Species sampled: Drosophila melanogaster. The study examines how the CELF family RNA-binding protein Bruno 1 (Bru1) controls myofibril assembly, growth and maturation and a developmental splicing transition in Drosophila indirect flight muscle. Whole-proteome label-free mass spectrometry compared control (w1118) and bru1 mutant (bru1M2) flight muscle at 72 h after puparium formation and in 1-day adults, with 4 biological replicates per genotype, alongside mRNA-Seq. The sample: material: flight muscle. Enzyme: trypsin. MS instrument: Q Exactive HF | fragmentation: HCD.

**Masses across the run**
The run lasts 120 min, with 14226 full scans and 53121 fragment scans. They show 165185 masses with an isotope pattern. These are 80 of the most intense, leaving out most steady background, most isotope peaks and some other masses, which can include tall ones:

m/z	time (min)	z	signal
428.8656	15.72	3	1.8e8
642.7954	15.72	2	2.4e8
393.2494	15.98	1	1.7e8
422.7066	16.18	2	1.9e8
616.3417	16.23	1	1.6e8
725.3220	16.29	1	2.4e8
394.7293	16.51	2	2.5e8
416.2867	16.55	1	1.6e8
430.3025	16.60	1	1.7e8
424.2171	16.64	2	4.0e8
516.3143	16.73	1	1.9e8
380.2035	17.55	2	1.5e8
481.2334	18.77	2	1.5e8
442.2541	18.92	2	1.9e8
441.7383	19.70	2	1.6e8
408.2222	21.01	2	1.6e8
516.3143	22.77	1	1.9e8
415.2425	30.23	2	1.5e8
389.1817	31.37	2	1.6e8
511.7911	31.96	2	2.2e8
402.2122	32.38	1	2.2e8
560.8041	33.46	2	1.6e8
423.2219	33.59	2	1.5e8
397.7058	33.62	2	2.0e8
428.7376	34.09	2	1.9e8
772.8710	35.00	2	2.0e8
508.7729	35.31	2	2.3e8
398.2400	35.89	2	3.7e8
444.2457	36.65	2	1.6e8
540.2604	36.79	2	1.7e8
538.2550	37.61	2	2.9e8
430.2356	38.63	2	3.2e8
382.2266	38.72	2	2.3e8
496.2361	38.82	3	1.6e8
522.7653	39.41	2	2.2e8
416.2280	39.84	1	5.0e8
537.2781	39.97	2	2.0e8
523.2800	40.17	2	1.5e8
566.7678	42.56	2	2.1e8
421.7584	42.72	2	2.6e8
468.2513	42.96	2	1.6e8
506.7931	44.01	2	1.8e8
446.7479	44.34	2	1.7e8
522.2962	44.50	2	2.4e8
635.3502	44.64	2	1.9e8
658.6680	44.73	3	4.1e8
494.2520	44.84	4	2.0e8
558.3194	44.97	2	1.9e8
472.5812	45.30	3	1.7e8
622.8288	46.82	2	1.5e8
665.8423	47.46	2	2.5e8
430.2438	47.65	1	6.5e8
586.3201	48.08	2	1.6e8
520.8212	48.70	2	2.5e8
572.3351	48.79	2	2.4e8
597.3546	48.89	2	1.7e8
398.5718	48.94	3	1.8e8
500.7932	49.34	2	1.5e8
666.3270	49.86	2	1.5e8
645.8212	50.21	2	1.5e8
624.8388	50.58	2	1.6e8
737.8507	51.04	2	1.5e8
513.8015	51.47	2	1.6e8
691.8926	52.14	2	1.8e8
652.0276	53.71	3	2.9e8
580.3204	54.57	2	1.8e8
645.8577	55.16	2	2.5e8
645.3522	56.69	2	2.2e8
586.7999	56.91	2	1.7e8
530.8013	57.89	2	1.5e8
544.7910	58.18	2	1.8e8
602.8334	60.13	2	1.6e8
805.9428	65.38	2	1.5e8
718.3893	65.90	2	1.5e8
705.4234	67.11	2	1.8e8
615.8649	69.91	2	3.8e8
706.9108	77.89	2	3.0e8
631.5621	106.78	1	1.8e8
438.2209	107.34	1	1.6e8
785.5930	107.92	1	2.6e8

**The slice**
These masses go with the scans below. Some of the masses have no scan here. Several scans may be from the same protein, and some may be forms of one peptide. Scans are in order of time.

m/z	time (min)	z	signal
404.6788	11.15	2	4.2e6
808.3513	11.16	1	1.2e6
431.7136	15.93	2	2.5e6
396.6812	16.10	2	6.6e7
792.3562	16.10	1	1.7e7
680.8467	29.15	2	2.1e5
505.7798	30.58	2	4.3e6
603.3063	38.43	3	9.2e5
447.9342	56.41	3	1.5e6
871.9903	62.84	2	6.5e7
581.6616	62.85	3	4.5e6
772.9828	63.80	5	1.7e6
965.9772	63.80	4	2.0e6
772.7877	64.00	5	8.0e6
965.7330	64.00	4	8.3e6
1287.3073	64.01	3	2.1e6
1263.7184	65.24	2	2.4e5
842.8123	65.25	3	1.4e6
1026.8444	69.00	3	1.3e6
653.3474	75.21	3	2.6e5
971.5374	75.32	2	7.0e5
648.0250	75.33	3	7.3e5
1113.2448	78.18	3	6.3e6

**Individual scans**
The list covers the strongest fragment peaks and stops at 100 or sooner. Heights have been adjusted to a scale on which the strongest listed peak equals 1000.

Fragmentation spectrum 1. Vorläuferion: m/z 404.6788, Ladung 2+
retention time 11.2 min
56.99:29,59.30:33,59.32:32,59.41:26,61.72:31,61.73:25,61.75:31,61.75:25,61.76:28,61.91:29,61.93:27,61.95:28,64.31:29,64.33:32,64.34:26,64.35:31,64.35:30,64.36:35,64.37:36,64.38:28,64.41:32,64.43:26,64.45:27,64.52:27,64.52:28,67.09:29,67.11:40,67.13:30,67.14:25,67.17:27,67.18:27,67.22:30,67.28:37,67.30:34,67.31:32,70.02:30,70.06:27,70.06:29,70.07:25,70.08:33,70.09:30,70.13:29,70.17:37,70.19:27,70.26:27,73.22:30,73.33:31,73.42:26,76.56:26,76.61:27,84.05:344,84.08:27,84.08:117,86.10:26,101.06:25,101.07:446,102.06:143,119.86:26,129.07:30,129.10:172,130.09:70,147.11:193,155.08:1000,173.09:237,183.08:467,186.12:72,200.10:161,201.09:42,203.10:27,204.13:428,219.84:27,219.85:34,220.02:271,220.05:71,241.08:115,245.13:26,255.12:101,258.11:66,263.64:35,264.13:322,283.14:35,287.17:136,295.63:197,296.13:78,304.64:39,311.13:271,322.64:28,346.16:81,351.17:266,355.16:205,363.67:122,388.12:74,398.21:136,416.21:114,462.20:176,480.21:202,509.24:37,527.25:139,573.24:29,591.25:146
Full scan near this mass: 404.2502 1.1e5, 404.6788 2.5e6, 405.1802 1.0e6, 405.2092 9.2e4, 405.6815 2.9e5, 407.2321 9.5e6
Peak labels:
147.11  y1
204.13  y2
351.17  y3
480.21  y4
304.64  y5++
201.09  b2
129.10  y1-H2O
130.09  y1-NH3
186.12  y2-H2O
287.17  y3-CH4SO
416.21  y4-CH4SO
462.20  y4-H2O
591.25  y5-NH3
295.63  y5-H2O++
183.08  b2-H2O
311.13  b3-H2O
102.06  a1
173.09  a2
84.05  E-H2O immonium
84.08  K-NH3 immonium
101.07  Q immonium
Best match: EAQEM[Oxidation]GK, firm, 99%

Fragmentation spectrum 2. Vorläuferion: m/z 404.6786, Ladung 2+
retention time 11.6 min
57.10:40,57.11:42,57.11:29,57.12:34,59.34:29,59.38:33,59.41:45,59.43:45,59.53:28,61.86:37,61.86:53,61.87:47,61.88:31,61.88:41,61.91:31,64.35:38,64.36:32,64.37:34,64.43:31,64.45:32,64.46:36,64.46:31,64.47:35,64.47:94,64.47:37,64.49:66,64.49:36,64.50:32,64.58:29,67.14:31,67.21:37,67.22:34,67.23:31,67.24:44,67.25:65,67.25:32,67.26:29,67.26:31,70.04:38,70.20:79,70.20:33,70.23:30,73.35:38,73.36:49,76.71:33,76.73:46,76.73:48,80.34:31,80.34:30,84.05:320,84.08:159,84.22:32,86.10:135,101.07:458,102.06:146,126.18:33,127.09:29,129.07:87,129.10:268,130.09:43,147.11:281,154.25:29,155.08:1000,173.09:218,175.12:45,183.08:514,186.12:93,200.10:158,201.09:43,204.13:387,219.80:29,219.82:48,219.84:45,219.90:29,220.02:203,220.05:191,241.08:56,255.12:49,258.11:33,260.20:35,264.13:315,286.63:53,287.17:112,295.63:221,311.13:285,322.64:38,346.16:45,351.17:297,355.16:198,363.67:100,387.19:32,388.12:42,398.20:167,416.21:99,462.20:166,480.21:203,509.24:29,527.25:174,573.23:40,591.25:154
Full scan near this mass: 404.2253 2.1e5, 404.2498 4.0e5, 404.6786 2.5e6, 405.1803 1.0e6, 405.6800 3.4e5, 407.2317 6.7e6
The same precursor as scan 1 and at about the same time. Shared peaks include scan 1's b2, y1, y2, y3 and y4.
Peak labels:
147.11  y1
204.13  y2
351.17  y3
480.21  y4
201.09  b2
129.10  y1-H2O
130.09  y1-NH3
186.12  y2-H2O
287.17  y3-CH4SO
416.21  y4-CH4SO
462.20  y4-H2O
591.25  y5-NH3
295.63  y5-H2O++
183.08  b2-H2O
311.13  b3-H2O
102.06  a1
173.09  a2
84.05  E-H2O immonium
84.08  K-NH3 immonium
101.07  Q immonium
Best match: EAQEM[Oxidation]GK, firm, 98%

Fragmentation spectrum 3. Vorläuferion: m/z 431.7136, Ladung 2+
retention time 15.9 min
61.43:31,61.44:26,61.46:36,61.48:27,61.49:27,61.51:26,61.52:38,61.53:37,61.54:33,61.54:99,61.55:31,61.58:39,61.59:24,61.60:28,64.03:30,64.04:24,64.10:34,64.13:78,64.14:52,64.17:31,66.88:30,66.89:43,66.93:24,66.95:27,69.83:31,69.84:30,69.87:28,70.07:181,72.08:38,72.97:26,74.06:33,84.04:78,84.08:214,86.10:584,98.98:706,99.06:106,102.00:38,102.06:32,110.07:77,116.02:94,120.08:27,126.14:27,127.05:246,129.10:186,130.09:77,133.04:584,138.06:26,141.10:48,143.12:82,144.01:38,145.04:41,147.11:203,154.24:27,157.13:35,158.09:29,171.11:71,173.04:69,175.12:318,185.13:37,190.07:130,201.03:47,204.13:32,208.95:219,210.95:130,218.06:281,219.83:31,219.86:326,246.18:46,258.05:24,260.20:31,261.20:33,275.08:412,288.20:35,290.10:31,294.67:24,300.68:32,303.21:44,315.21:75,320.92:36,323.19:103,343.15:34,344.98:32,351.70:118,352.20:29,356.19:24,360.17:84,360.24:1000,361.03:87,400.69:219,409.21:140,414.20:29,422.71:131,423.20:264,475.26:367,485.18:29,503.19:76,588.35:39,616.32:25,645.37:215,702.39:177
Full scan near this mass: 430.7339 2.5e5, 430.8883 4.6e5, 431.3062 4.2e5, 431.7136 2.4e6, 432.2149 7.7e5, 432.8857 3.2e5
Peak labels:
175.12  y1
360.24  y2
475.26  y3
588.35  y4
294.67  y4++
645.37  y5
323.19  y5++
702.39  y6
351.70  y6++
218.06  b2
275.08  b3
503.19  b5
158.09  y1-NH3
485.18  b5-H2O
133.04  a1
190.07  a2
422.71  parent-H2O++
423.20  parent-NH3++
143.12  int(GI-CO)
171.11  int(GI)
86.10  L/I immonium
Best match: C[Carbamidomethyl]GGIDK[Carbamidomethyl]R, fair, 75%

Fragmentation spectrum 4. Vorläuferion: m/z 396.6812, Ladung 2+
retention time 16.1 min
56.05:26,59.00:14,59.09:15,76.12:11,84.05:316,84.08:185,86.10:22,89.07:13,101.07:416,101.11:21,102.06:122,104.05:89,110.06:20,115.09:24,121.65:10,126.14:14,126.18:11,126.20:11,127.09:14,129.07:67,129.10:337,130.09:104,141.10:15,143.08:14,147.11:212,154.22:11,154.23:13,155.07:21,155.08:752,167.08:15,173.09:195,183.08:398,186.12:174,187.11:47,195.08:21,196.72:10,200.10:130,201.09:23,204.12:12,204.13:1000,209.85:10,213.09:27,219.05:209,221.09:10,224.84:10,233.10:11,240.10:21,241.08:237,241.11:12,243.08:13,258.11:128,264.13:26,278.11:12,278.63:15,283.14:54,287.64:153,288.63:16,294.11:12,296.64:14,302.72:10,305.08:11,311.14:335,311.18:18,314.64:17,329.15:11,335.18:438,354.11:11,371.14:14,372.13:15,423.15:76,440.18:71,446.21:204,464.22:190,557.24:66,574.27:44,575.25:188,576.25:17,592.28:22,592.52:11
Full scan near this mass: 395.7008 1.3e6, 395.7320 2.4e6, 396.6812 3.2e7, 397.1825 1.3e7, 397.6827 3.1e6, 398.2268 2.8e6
Against scan 2, the neutral mass is about 15.99 Da lighter. Recurring here: scan 2's b2, y1 and y2. Shifted by that mass: scan 2's y3 to 335.18, y4 to 464.22.
Peak labels:
147.11  y1
204.13  y2
335.18  y3
464.22  y4
592.28  y5
296.64  y5++
201.09  b2
329.15  b3
129.10  y1-H2O
130.09  y1-NH3
186.12  y2-H2O
187.11  y2-NH3
446.21  y4-H2O
574.27  y5-H2O
575.25  y5-NH3
287.64  y5-H2O++
183.08  b2-H2O
311.14  b3-H2O
440.18  b4-H2O
102.06  a1
173.09  a2
200.10  int(AQ)
240.10  int(QE-H2O)
258.11  int(QE)
84.05  E-H2O immonium
84.08  K-NH3 immonium
101.07  Q immonium
101.11  K immonium
104.05  M immonium
Best match: EAQEMGK, firm, 99%

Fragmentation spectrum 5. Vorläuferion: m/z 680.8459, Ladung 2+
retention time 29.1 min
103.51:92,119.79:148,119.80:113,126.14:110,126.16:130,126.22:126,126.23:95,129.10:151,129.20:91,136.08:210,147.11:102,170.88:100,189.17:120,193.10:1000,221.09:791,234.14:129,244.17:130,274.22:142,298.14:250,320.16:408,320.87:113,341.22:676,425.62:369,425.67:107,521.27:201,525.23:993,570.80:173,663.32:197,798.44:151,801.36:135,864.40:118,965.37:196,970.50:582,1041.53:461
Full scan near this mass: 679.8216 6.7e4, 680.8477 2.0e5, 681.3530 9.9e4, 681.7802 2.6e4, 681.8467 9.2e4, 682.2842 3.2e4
Peak labels:
147.11  y1
244.17  y2
341.22  y3
798.44  y7
970.50  y9
1041.53  y10
521.27  y10++
570.80  y11++
221.09  b2
320.16  b3
129.10  y1-H2O
193.10  a2
136.08  Y immonium
Best match: GYVAGDSK[Carbamidomethyl]ANPPK, fair, 70%

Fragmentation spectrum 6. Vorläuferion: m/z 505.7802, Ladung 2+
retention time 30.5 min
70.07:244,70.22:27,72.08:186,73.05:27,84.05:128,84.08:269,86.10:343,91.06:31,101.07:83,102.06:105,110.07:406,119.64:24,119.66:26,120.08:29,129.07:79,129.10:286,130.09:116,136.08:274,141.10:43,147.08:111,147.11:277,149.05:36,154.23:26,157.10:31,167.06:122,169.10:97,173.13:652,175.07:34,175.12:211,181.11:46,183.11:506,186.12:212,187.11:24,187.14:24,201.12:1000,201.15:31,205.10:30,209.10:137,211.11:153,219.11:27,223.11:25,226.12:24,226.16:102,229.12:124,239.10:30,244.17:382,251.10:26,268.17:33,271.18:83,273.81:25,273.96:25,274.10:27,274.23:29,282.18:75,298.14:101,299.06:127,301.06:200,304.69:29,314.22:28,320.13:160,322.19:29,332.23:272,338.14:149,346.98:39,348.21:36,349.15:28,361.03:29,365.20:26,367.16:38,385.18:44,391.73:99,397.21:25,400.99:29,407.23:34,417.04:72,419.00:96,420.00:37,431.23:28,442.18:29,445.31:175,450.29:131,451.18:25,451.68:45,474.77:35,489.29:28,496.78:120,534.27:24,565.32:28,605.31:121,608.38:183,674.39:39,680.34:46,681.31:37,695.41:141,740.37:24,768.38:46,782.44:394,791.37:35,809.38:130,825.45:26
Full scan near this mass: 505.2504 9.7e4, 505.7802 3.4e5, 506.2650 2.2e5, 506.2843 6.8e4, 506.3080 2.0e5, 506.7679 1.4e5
Peak labels:
147.11  y1
332.23  y2
445.31  y3
608.38  y4
304.69  y4++
695.41  y5
348.21  y5++
782.44  y6
391.73  y6++
229.12  b2
129.10  y1-H2O
130.09  y1-NH3
314.22  y2-H2O
211.11  b2-H2O
298.14  b3-H2O
385.18  b4-H2O
102.06  a1
201.12  a2
496.78  parent-H2O++
338.14  int(SSY)
72.08  V immonium
84.05  E-H2O immonium
84.08  K-NH3 immonium
86.10  L/I immonium
136.08  Y immonium
Best match: EVSSYIK[Carbamidomethyl]K, good, 90%

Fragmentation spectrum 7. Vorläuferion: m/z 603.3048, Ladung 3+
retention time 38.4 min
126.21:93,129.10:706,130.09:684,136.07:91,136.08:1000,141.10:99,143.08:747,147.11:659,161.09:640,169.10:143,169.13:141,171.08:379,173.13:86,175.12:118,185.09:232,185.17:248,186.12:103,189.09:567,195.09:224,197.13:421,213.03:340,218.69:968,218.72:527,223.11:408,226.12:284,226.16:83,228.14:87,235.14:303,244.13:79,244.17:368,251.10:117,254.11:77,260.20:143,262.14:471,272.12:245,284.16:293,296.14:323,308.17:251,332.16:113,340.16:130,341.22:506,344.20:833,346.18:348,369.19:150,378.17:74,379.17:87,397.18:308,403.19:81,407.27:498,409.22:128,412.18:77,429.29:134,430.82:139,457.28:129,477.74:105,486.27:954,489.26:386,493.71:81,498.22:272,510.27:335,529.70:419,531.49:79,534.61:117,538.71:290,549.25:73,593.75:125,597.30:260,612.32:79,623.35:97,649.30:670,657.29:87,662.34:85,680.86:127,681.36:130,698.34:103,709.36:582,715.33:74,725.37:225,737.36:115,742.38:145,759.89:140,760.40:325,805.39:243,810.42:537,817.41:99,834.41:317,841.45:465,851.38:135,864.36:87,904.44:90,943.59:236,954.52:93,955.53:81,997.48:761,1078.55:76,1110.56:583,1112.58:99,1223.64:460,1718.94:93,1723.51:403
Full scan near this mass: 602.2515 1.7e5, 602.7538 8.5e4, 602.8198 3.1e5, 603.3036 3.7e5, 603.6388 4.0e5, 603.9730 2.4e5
Peak labels:
147.11  y1
262.14  y2
649.30  y6
834.41  y7
997.48  y8
1110.56  y9
1223.64  y10
612.32  y10++
680.86  y11++
709.36  y12++
759.89  y13++
810.42  y14++
189.09  b2
698.34  b7
129.10  y1-H2O
130.09  y1-NH3
171.08  b2-H2O
272.12  b3-H2O
161.09  a2
597.30  parent-H2O+++
228.14  int(GGI)
296.14  int(TGH)
308.17  int(GHL)
397.18  int(TTGH)
409.22  int(TGHL)
136.08  Y immonium
681.36  y11++ M+1
Best match: STTTGHLIYK[Carbamidomethyl]C[Carbamidomethyl]GGIDK, fair, 75%

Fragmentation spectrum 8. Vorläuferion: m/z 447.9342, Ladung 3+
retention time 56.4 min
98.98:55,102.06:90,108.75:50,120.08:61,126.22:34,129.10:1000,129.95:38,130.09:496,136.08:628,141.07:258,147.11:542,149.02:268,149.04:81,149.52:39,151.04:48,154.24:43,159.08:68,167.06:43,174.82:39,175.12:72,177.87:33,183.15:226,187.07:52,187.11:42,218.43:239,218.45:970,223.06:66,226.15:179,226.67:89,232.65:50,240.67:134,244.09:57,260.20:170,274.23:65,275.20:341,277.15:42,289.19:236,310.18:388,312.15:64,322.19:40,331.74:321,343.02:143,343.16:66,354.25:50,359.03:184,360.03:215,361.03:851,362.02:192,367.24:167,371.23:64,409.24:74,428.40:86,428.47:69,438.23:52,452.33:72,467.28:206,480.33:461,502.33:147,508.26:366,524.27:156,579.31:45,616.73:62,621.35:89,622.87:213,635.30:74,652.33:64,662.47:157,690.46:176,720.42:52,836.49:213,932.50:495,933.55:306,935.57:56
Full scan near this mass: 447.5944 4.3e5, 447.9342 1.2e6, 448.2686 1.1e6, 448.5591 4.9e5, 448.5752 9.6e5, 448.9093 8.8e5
Peak labels: none
Best match: not identified

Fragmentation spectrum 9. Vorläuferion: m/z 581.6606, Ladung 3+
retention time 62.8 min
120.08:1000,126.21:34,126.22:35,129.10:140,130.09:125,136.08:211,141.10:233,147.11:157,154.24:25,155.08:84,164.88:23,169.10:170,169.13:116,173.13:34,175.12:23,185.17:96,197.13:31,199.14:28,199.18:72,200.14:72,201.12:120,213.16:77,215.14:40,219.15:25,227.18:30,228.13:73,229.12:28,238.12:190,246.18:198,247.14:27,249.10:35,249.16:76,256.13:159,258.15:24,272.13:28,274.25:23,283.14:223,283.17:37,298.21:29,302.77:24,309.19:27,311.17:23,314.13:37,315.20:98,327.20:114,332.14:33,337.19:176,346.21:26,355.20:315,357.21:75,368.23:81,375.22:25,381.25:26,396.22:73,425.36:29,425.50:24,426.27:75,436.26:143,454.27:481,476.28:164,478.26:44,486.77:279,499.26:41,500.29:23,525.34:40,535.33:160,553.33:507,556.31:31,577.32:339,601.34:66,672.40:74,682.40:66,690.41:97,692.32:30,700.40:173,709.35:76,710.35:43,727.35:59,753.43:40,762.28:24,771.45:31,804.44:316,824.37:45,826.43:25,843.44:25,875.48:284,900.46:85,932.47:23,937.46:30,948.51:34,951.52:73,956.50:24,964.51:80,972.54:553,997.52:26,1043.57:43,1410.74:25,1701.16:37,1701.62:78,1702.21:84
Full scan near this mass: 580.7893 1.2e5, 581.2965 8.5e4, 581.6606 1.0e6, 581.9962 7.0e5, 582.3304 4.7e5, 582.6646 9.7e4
Peak labels:
147.11  y1
246.18  y2
375.22  y3
476.28  y4
577.32  y5
690.41  y6
804.44  y7
875.48  y8
972.54  y9
486.77  y9++
1043.57  y10
155.08  b2
256.13  b3
355.20  b4
454.27  b5
553.33  b6
700.40  b7
771.45  b8
129.10  y1-H2O
130.09  y1-NH3
357.21  y3-H2O
672.40  y6-H2O
478.26  y9-NH3++
238.12  b3-H2O
337.19  b4-H2O
436.26  b5-H2O
535.33  b6-H2O
753.43  b8-H2O
228.13  a3
327.20  a4
426.27  a5
525.34  a6
141.10  int(AP-CO)
169.10  int(AP)
173.13  int(TV-CO)
197.13  int(IT-H2O)
199.14  int(VV)
201.12  int(TV)
215.14  int(IT)
219.15  int(VF-CO)
229.12  int(EV)
247.14  int(VF)
258.15  int(GTV)
283.14  int(PAN)
298.21  int(VVV)
314.13  int(TTE-H2O)
332.14  int(TTE)
346.21  int(VVF)
396.22  int(PANI)
120.08  F immonium
Best match: PGTVVVFAPANITTEVK, firm, 99%

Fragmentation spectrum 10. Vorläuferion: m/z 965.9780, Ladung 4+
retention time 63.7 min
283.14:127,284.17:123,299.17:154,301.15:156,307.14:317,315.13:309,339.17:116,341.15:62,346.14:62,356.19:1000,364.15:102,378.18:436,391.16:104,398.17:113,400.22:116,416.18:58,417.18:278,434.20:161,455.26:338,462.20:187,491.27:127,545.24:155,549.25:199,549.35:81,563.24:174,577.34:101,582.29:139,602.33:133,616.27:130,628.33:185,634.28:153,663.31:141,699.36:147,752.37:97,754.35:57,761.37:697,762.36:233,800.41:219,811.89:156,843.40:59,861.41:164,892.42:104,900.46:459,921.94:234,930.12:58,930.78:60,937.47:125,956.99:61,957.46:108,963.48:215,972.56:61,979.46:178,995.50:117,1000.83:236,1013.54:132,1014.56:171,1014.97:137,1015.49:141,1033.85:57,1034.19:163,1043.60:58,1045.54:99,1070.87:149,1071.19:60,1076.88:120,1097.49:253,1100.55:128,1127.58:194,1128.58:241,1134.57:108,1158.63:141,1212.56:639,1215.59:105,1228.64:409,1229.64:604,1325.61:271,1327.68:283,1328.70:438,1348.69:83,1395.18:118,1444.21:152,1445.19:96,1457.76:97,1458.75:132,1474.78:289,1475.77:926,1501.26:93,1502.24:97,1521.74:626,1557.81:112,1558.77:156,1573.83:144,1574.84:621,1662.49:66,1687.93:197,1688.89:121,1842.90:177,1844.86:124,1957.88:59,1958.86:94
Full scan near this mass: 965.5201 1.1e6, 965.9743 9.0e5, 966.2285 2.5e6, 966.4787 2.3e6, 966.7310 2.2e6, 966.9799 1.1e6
Peak labels:
307.14  y2
378.18  y3
491.27  y4
628.33  y5
699.36  y6
800.41  y7
937.47  y8
1097.49  y9
549.25  y9++
1325.61  y11
663.31  y11++
1521.74  y13
761.37  y13++
811.89  y14++
921.94  y16++
1957.88  y17
979.46  y17++
1014.97  y18++
1212.56  y22++
892.42  y24+++
930.12  y25+++
1444.21  y26++
1000.83  y27+++
1033.85  y28+++
315.13  b4
462.20  b5
563.24  b6
634.28  b7
861.41  b9
752.37  y13-H2O++
545.24  b6-H2O
616.27  b7-H2O
843.40  b9-H2O
957.46  b10-NH3
1573.83  b16-H2O
434.20  a5
283.14  int(PGQ)
299.17  int(AQV)
301.15  int(TAQ)
346.14  int(DFT-H2O)
364.15  int(DFT)
400.22  int(TAQV)
582.29  int(PGQIAN[Deamidated])
1034.19  y28+++ M+1
Best match: GAADFTAQVIVLNHPGQIAN[Deamidated]GYTPVLDC[Carbamidomethyl]HTAHIAC[Carbamidomethyl]K, firm, 98%

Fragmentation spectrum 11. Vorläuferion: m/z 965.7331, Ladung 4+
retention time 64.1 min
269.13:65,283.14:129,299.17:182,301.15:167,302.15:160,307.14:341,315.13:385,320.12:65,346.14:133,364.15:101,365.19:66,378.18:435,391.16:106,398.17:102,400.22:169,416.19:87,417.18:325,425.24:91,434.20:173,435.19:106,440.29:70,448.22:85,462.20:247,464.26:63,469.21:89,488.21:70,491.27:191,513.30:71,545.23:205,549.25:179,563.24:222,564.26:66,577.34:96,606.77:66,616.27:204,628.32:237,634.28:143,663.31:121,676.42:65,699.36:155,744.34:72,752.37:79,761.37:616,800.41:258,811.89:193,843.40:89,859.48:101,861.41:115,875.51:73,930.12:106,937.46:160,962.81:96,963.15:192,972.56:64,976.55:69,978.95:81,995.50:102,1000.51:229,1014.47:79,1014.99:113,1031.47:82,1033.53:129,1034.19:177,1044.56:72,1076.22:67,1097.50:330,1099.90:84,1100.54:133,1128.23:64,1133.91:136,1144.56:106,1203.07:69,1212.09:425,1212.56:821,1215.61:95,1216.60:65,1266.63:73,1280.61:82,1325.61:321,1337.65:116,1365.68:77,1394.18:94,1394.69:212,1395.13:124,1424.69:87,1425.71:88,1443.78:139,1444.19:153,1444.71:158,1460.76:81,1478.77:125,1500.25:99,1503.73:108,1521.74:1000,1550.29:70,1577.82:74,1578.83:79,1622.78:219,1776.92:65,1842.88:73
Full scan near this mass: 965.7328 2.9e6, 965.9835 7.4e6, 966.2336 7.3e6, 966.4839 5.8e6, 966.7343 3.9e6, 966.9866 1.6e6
Against scan 10, the neutral mass is about 0.98 Da lighter. Shared peaks include that scan's y8, y9, y9++, y11, y11++, y13, y13++ and y14++. Shifted by that mass, divided by the ion's charge: that scan's y17++ to 978.95, y18++ to 1014.47, y22++ to 1212.09, y27+++ to 1000.51, y28+++ to 1033.53.
Peak labels:
307.14  y2
378.18  y3
491.27  y4
628.32  y5
699.36  y6
800.41  y7
937.46  y8
1097.50  y9
549.25  y9++
606.77  y10++
1325.61  y11
663.31  y11++
1424.69  y12
1521.74  y13
761.37  y13++
1622.78  y14
811.89  y14++
1842.88  y16
978.95  y17++
1014.47  y18++
1212.09  y22++
1280.61  y23++
1337.65  y24++
1394.18  y25++
962.81  y26+++
1500.25  y27++
1000.51  y27+++
1033.53  y28+++
1076.22  y29+++
1099.90  y30+++
315.13  b4
462.20  b5
563.24  b6
634.28  b7
861.41  b9
1503.73  y13-H2O
752.37  y13-H2O++
1203.07  y22-H2O++
545.23  b6-H2O
616.27  b7-H2O
744.34  b8-H2O
843.40  b9-H2O
434.20  a5
283.14  int(PGQ)
299.17  int(AQV)
301.15  int(TAQ)
346.14  int(DFT-H2O)
364.15  int(DFT)
365.19  int(LNH)
400.22  int(TAQV)
425.24  int(PVLD)
435.19  int(ADFT)
440.29  int(QVIV)
448.22  int(FTAQ)
464.26  int(VLNH)
488.21  int(VLDC[Carbamidomethyl])
963.15  y26+++ M+1
1394.69  y25++ M+1
Best match: GAADFTAQVIVLNHPGQIANGYTPVLDC[Carbamidomethyl]HTAHIAC[Carbamidomethyl]K, firm, 99%

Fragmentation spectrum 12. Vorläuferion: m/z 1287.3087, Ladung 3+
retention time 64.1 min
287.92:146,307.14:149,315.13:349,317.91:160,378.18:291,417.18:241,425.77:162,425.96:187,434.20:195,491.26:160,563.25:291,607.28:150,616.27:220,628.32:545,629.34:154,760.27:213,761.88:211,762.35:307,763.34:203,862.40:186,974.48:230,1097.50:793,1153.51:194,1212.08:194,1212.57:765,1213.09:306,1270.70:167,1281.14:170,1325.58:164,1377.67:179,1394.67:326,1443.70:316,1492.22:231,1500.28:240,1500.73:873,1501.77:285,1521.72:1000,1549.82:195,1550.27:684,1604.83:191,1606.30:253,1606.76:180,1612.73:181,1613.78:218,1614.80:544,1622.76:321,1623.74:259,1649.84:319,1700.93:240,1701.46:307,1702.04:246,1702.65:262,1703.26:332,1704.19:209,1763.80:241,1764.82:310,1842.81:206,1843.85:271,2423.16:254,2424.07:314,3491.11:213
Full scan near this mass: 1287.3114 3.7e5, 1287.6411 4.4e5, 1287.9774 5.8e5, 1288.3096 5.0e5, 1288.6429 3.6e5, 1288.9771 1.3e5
Same neutral mass as scan 11, at another charge and at about the same time. Recurring here: that scan's y3, y4, y5, y9, y13, y14, y22++ and y27++.
Peak labels:
307.14  y2
378.18  y3
491.26  y4
628.32  y5
1097.50  y9
1325.58  y11
1521.72  y13
1622.76  y14
2423.16  y22
1212.08  y22++
1443.70  y26++
1500.28  y27++
315.13  b4
563.25  b6
762.35  b8
974.48  b10
1604.83  y29-H2O++
616.27  b7-H2O
Best match: GAADFTAQVIVLNHPGQIANGYTPVLDC[Carbamidomethyl]HTAHIAC[Carbamidomethyl]K, good, 90%

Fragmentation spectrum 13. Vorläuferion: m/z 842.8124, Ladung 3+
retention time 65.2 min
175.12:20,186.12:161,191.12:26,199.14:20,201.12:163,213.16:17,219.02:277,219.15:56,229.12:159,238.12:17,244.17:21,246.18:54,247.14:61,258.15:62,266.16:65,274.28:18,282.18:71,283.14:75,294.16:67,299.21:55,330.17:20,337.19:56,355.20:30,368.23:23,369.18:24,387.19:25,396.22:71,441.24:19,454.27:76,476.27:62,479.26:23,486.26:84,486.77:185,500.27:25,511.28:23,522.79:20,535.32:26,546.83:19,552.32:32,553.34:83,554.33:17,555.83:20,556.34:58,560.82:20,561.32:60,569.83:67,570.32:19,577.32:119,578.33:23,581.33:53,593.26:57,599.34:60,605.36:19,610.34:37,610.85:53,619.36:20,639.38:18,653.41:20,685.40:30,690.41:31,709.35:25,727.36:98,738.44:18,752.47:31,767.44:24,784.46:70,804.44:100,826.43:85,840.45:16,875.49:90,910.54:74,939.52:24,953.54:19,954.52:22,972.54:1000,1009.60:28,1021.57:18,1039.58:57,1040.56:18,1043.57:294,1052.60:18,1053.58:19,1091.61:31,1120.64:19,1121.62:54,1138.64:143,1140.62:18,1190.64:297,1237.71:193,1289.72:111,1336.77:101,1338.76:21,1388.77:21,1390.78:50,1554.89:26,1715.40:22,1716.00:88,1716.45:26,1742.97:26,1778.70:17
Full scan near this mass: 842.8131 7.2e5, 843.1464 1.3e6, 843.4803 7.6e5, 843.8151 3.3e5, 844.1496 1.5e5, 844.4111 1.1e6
Against scan 9, the neutral mass is about 783.46 Da heavier. Recurring here: that scan's y4, y5, y6, y7, y8, y9, y9++ and y10. Moved by the same mass: scan 9's b3 to 1039.58 (b10 here), b4 to 1138.64 (b11 here), b5 to 1237.71 (b12 here), b6 to 1336.77 (b13 here), b8 to 1554.89 (b15 here).
Peak labels:
246.18  y2
476.27  y4
577.32  y5
690.41  y6
804.44  y7
875.49  y8
972.54  y9
486.77  y9++
1043.57  y10
1190.64  y11
1289.72  y12
1388.77  y13
1742.97  y17
229.12  b2
330.17  b3
387.19  b4
486.26  b5
599.34  b6
784.46  b7
1039.58  b10
1138.64  b11
569.83  b11++
1237.71  b12
619.36  b12++
1336.77  b13
1554.89  b15
337.19  y6-NH3++
954.52  y9-H2O
369.18  b4-H2O
581.33  b6-H2O
767.44  b7-NH3
1021.57  b10-H2O
511.28  b10-H2O++
1120.64  b11-H2O
1121.62  b11-NH3
560.82  b11-H2O++
561.32  b11-NH3++
610.85  b12-NH3++
201.12  a2
199.14  int(VV)
213.16  int(VL)
219.15  int(VF-CO)
247.14  int(VF)
258.15  int(TGV)
283.14  int(PAN)
299.21  int(LK[Carbamidomethyl])
355.20  int(PGTV)
396.22  int(PANI)
441.24  int(K[Carbamidomethyl]PGT)
454.27  int(PGTVV)
553.34  int(PGTVVV)
Best match: VETGVLK[Carbamidomethyl]PGTVVVFAPANITTEVK, good, 90%

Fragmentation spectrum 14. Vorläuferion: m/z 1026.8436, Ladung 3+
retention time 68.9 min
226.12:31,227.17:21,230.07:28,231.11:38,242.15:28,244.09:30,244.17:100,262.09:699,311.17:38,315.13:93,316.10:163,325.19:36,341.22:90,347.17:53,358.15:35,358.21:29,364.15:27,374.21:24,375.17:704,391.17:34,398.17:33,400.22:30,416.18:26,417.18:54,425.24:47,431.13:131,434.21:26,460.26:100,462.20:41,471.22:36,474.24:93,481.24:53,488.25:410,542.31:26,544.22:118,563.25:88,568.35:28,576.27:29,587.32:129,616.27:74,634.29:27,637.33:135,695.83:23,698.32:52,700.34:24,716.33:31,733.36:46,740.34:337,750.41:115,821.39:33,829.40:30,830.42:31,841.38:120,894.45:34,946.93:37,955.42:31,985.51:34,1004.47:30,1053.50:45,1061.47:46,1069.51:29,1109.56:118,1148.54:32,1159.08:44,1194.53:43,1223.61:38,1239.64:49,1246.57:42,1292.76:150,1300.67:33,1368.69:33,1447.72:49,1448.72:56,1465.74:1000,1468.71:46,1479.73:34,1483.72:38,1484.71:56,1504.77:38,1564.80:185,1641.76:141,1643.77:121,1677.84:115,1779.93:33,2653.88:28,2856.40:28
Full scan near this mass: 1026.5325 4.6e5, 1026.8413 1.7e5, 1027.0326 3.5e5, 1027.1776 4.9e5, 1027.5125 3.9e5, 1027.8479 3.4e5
Relative to scan 11, the neutral mass is about 781.39 Da lighter. Shared peaks include that scan's b4, b5, b6 and b7. Moved by the same mass: scan 11's y9 to 316.10 (y2 here), y11 to 544.22 (y4 here), y13 to 740.34 (y6 here), y14 to 841.38 (y7 here), y16 to 1061.47 (y9 here).
Peak labels:
316.10  y2
431.13  y3
544.22  y4
740.34  y6
841.38  y7
1004.47  y8
1061.47  y9
1246.57  y11
1641.76  y15
821.39  y15++
946.93  y17++
1109.56  y20++
1159.08  y21++
315.13  b4
462.20  b5
563.25  b6
634.29  b7
1300.67  b13
616.27  b7-H2O
434.21  a5
341.22  int(QVI)
400.22  int(TAQV)
425.24  int(PVLD)
Best match: GAADFTAQVIVLNHPGQIANGYTPVLDC[Carbamidomethyl]H, firm, 99%

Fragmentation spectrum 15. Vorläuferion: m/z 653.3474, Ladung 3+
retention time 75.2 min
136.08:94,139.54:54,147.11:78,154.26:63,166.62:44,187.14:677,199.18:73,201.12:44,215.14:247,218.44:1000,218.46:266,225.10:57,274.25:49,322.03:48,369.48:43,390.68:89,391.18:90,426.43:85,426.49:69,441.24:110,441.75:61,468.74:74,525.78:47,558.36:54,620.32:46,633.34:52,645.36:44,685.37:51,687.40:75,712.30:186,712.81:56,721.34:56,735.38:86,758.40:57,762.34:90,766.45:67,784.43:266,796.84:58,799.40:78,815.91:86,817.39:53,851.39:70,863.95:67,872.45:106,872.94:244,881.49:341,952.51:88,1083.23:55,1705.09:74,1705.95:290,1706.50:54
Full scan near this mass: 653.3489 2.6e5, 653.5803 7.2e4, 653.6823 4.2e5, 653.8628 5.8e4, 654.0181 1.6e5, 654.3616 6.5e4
Peak labels:
147.11  y1
784.43  y7
881.49  y8
441.24  y8++
758.40  y14++
815.91  y15++
872.45  y16++
215.14  b2
851.39  b8
863.95  y16-NH3++
762.34  b7-H2O
187.14  a2
Best match: TLIDALDAILPPARPTDK, carrying a calcium ion in place of two protons (+37.947 Da) at an undetermined site, tentative, 40%

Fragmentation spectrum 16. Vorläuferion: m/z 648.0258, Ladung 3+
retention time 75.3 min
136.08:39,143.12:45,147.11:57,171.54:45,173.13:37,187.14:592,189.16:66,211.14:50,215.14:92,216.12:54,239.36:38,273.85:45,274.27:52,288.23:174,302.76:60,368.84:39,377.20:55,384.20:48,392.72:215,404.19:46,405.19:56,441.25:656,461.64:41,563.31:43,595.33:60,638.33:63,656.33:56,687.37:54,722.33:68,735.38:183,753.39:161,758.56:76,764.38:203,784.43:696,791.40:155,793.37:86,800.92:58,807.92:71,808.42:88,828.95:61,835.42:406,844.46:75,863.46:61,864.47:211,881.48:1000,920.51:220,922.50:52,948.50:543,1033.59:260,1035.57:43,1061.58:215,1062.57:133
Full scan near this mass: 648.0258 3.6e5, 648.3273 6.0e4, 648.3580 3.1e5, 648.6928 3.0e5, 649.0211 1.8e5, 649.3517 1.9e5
Peak labels:
147.11  y1
687.37  y6
784.43  y7
392.72  y7++
881.48  y8
441.25  y8++
807.92  y15++
864.47  y16++
215.14  b2
764.38  b7
835.42  b8
948.50  b9
1061.58  b10
384.20  y7-NH3++
863.46  y8-H2O
187.14  a2
920.51  a9
1033.59  a10
211.14  int(LP)
808.42  y15++ M+1
Best match: TLIDALDAILPPARPTDK, carrying a sodium ion in place of a proton (+21.982 Da) at an undetermined site, good, 90%

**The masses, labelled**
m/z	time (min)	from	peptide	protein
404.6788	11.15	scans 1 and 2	EAQEM[Oxidation]GK	eEF1alpha1 (or a close relative)
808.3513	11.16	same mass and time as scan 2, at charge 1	EAQEM[Oxidation]GK	eEF1alpha1 (or a close relative)
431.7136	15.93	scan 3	C[Carbamidomethyl]GGIDK[Carbamidomethyl]R (uncertain)	eEF1alpha1 (or a close relative), if the peptide is right
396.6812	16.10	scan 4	EAQEMGK	eEF1alpha1 (or a close relative)
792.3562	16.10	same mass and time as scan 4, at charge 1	EAQEMGK	eEF1alpha1 (or a close relative)
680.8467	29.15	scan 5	GYVAGDSK[Carbamidomethyl]ANPPK (uncertain)	eEF1alpha1, if the peptide is right
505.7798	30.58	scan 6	EVSSYIK[Carbamidomethyl]K	eEF1alpha1 (or a close relative)
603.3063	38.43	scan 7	STTTGHLIYK[Carbamidomethyl]C[Carbamidomethyl]GGIDK (uncertain)	eEF1alpha1 (or a close relative), if the peptide is right
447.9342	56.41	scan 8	not assigned	-
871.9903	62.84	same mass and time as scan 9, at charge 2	PGTVVVFAPANITTEVK	eEF1alpha1
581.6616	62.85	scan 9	PGTVVVFAPANITTEVK	eEF1alpha1
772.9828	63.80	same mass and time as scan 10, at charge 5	GAADFTAQVIVLNHPGQIAN[Deamidated]GYTPVLDC[Carbamidomethyl]HTAHIAC[Carbamidomethyl]K	eEF1alpha1 (or a close relative)
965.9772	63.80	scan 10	GAADFTAQVIVLNHPGQIAN[Deamidated]GYTPVLDC[Carbamidomethyl]HTAHIAC[Carbamidomethyl]K	eEF1alpha1 (or a close relative)
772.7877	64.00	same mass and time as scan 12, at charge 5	GAADFTAQVIVLNHPGQIANGYTPVLDC[Carbamidomethyl]HTAHIAC[Carbamidomethyl]K	eEF1alpha1 (or a close relative)
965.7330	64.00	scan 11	GAADFTAQVIVLNHPGQIANGYTPVLDC[Carbamidomethyl]HTAHIAC[Carbamidomethyl]K	eEF1alpha1 (or a close relative)
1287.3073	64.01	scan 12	GAADFTAQVIVLNHPGQIANGYTPVLDC[Carbamidomethyl]HTAHIAC[Carbamidomethyl]K	eEF1alpha1 (or a close relative)
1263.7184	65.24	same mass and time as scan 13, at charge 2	VETGVLK[Carbamidomethyl]PGTVVVFAPANITTEVK	eEF1alpha1
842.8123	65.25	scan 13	VETGVLK[Carbamidomethyl]PGTVVVFAPANITTEVK	eEF1alpha1
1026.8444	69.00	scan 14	GAADFTAQVIVLNHPGQIANGYTPVLDC[Carbamidomethyl]H	eEF1alpha1 (or a close relative)
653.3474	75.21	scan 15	TLIDALDAILPPARPTDK, carrying a calcium ion in place of two protons (+37.947 Da) at an undetermined site (only a guess)	eEF1alpha1, if the peptide is right
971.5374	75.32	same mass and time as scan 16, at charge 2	TLIDALDAILPPARPTDK, carrying a sodium ion in place of a proton (+21.982 Da) at an undetermined site	eEF1alpha1
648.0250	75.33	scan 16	TLIDALDAILPPARPTDK with a sodium ion in place of a proton (+21.982 Da) (unlocalised)	eEF1alpha1
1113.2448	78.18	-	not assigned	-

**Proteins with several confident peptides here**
- Scans 1, 2, 4, 6, 9, 10, 11, 12, 13, 14 and 16: 7 peptides of Elongation factor 1-alpha 1 (eEF1alpha1, P08736). These scans cover residues 45-51, 173-180, 227-244, 267-290 and 336-371 of its 463 residues. 4 of the peptides could also come from a close relative. Scans 3, 5, 7 and 15 may belong here too.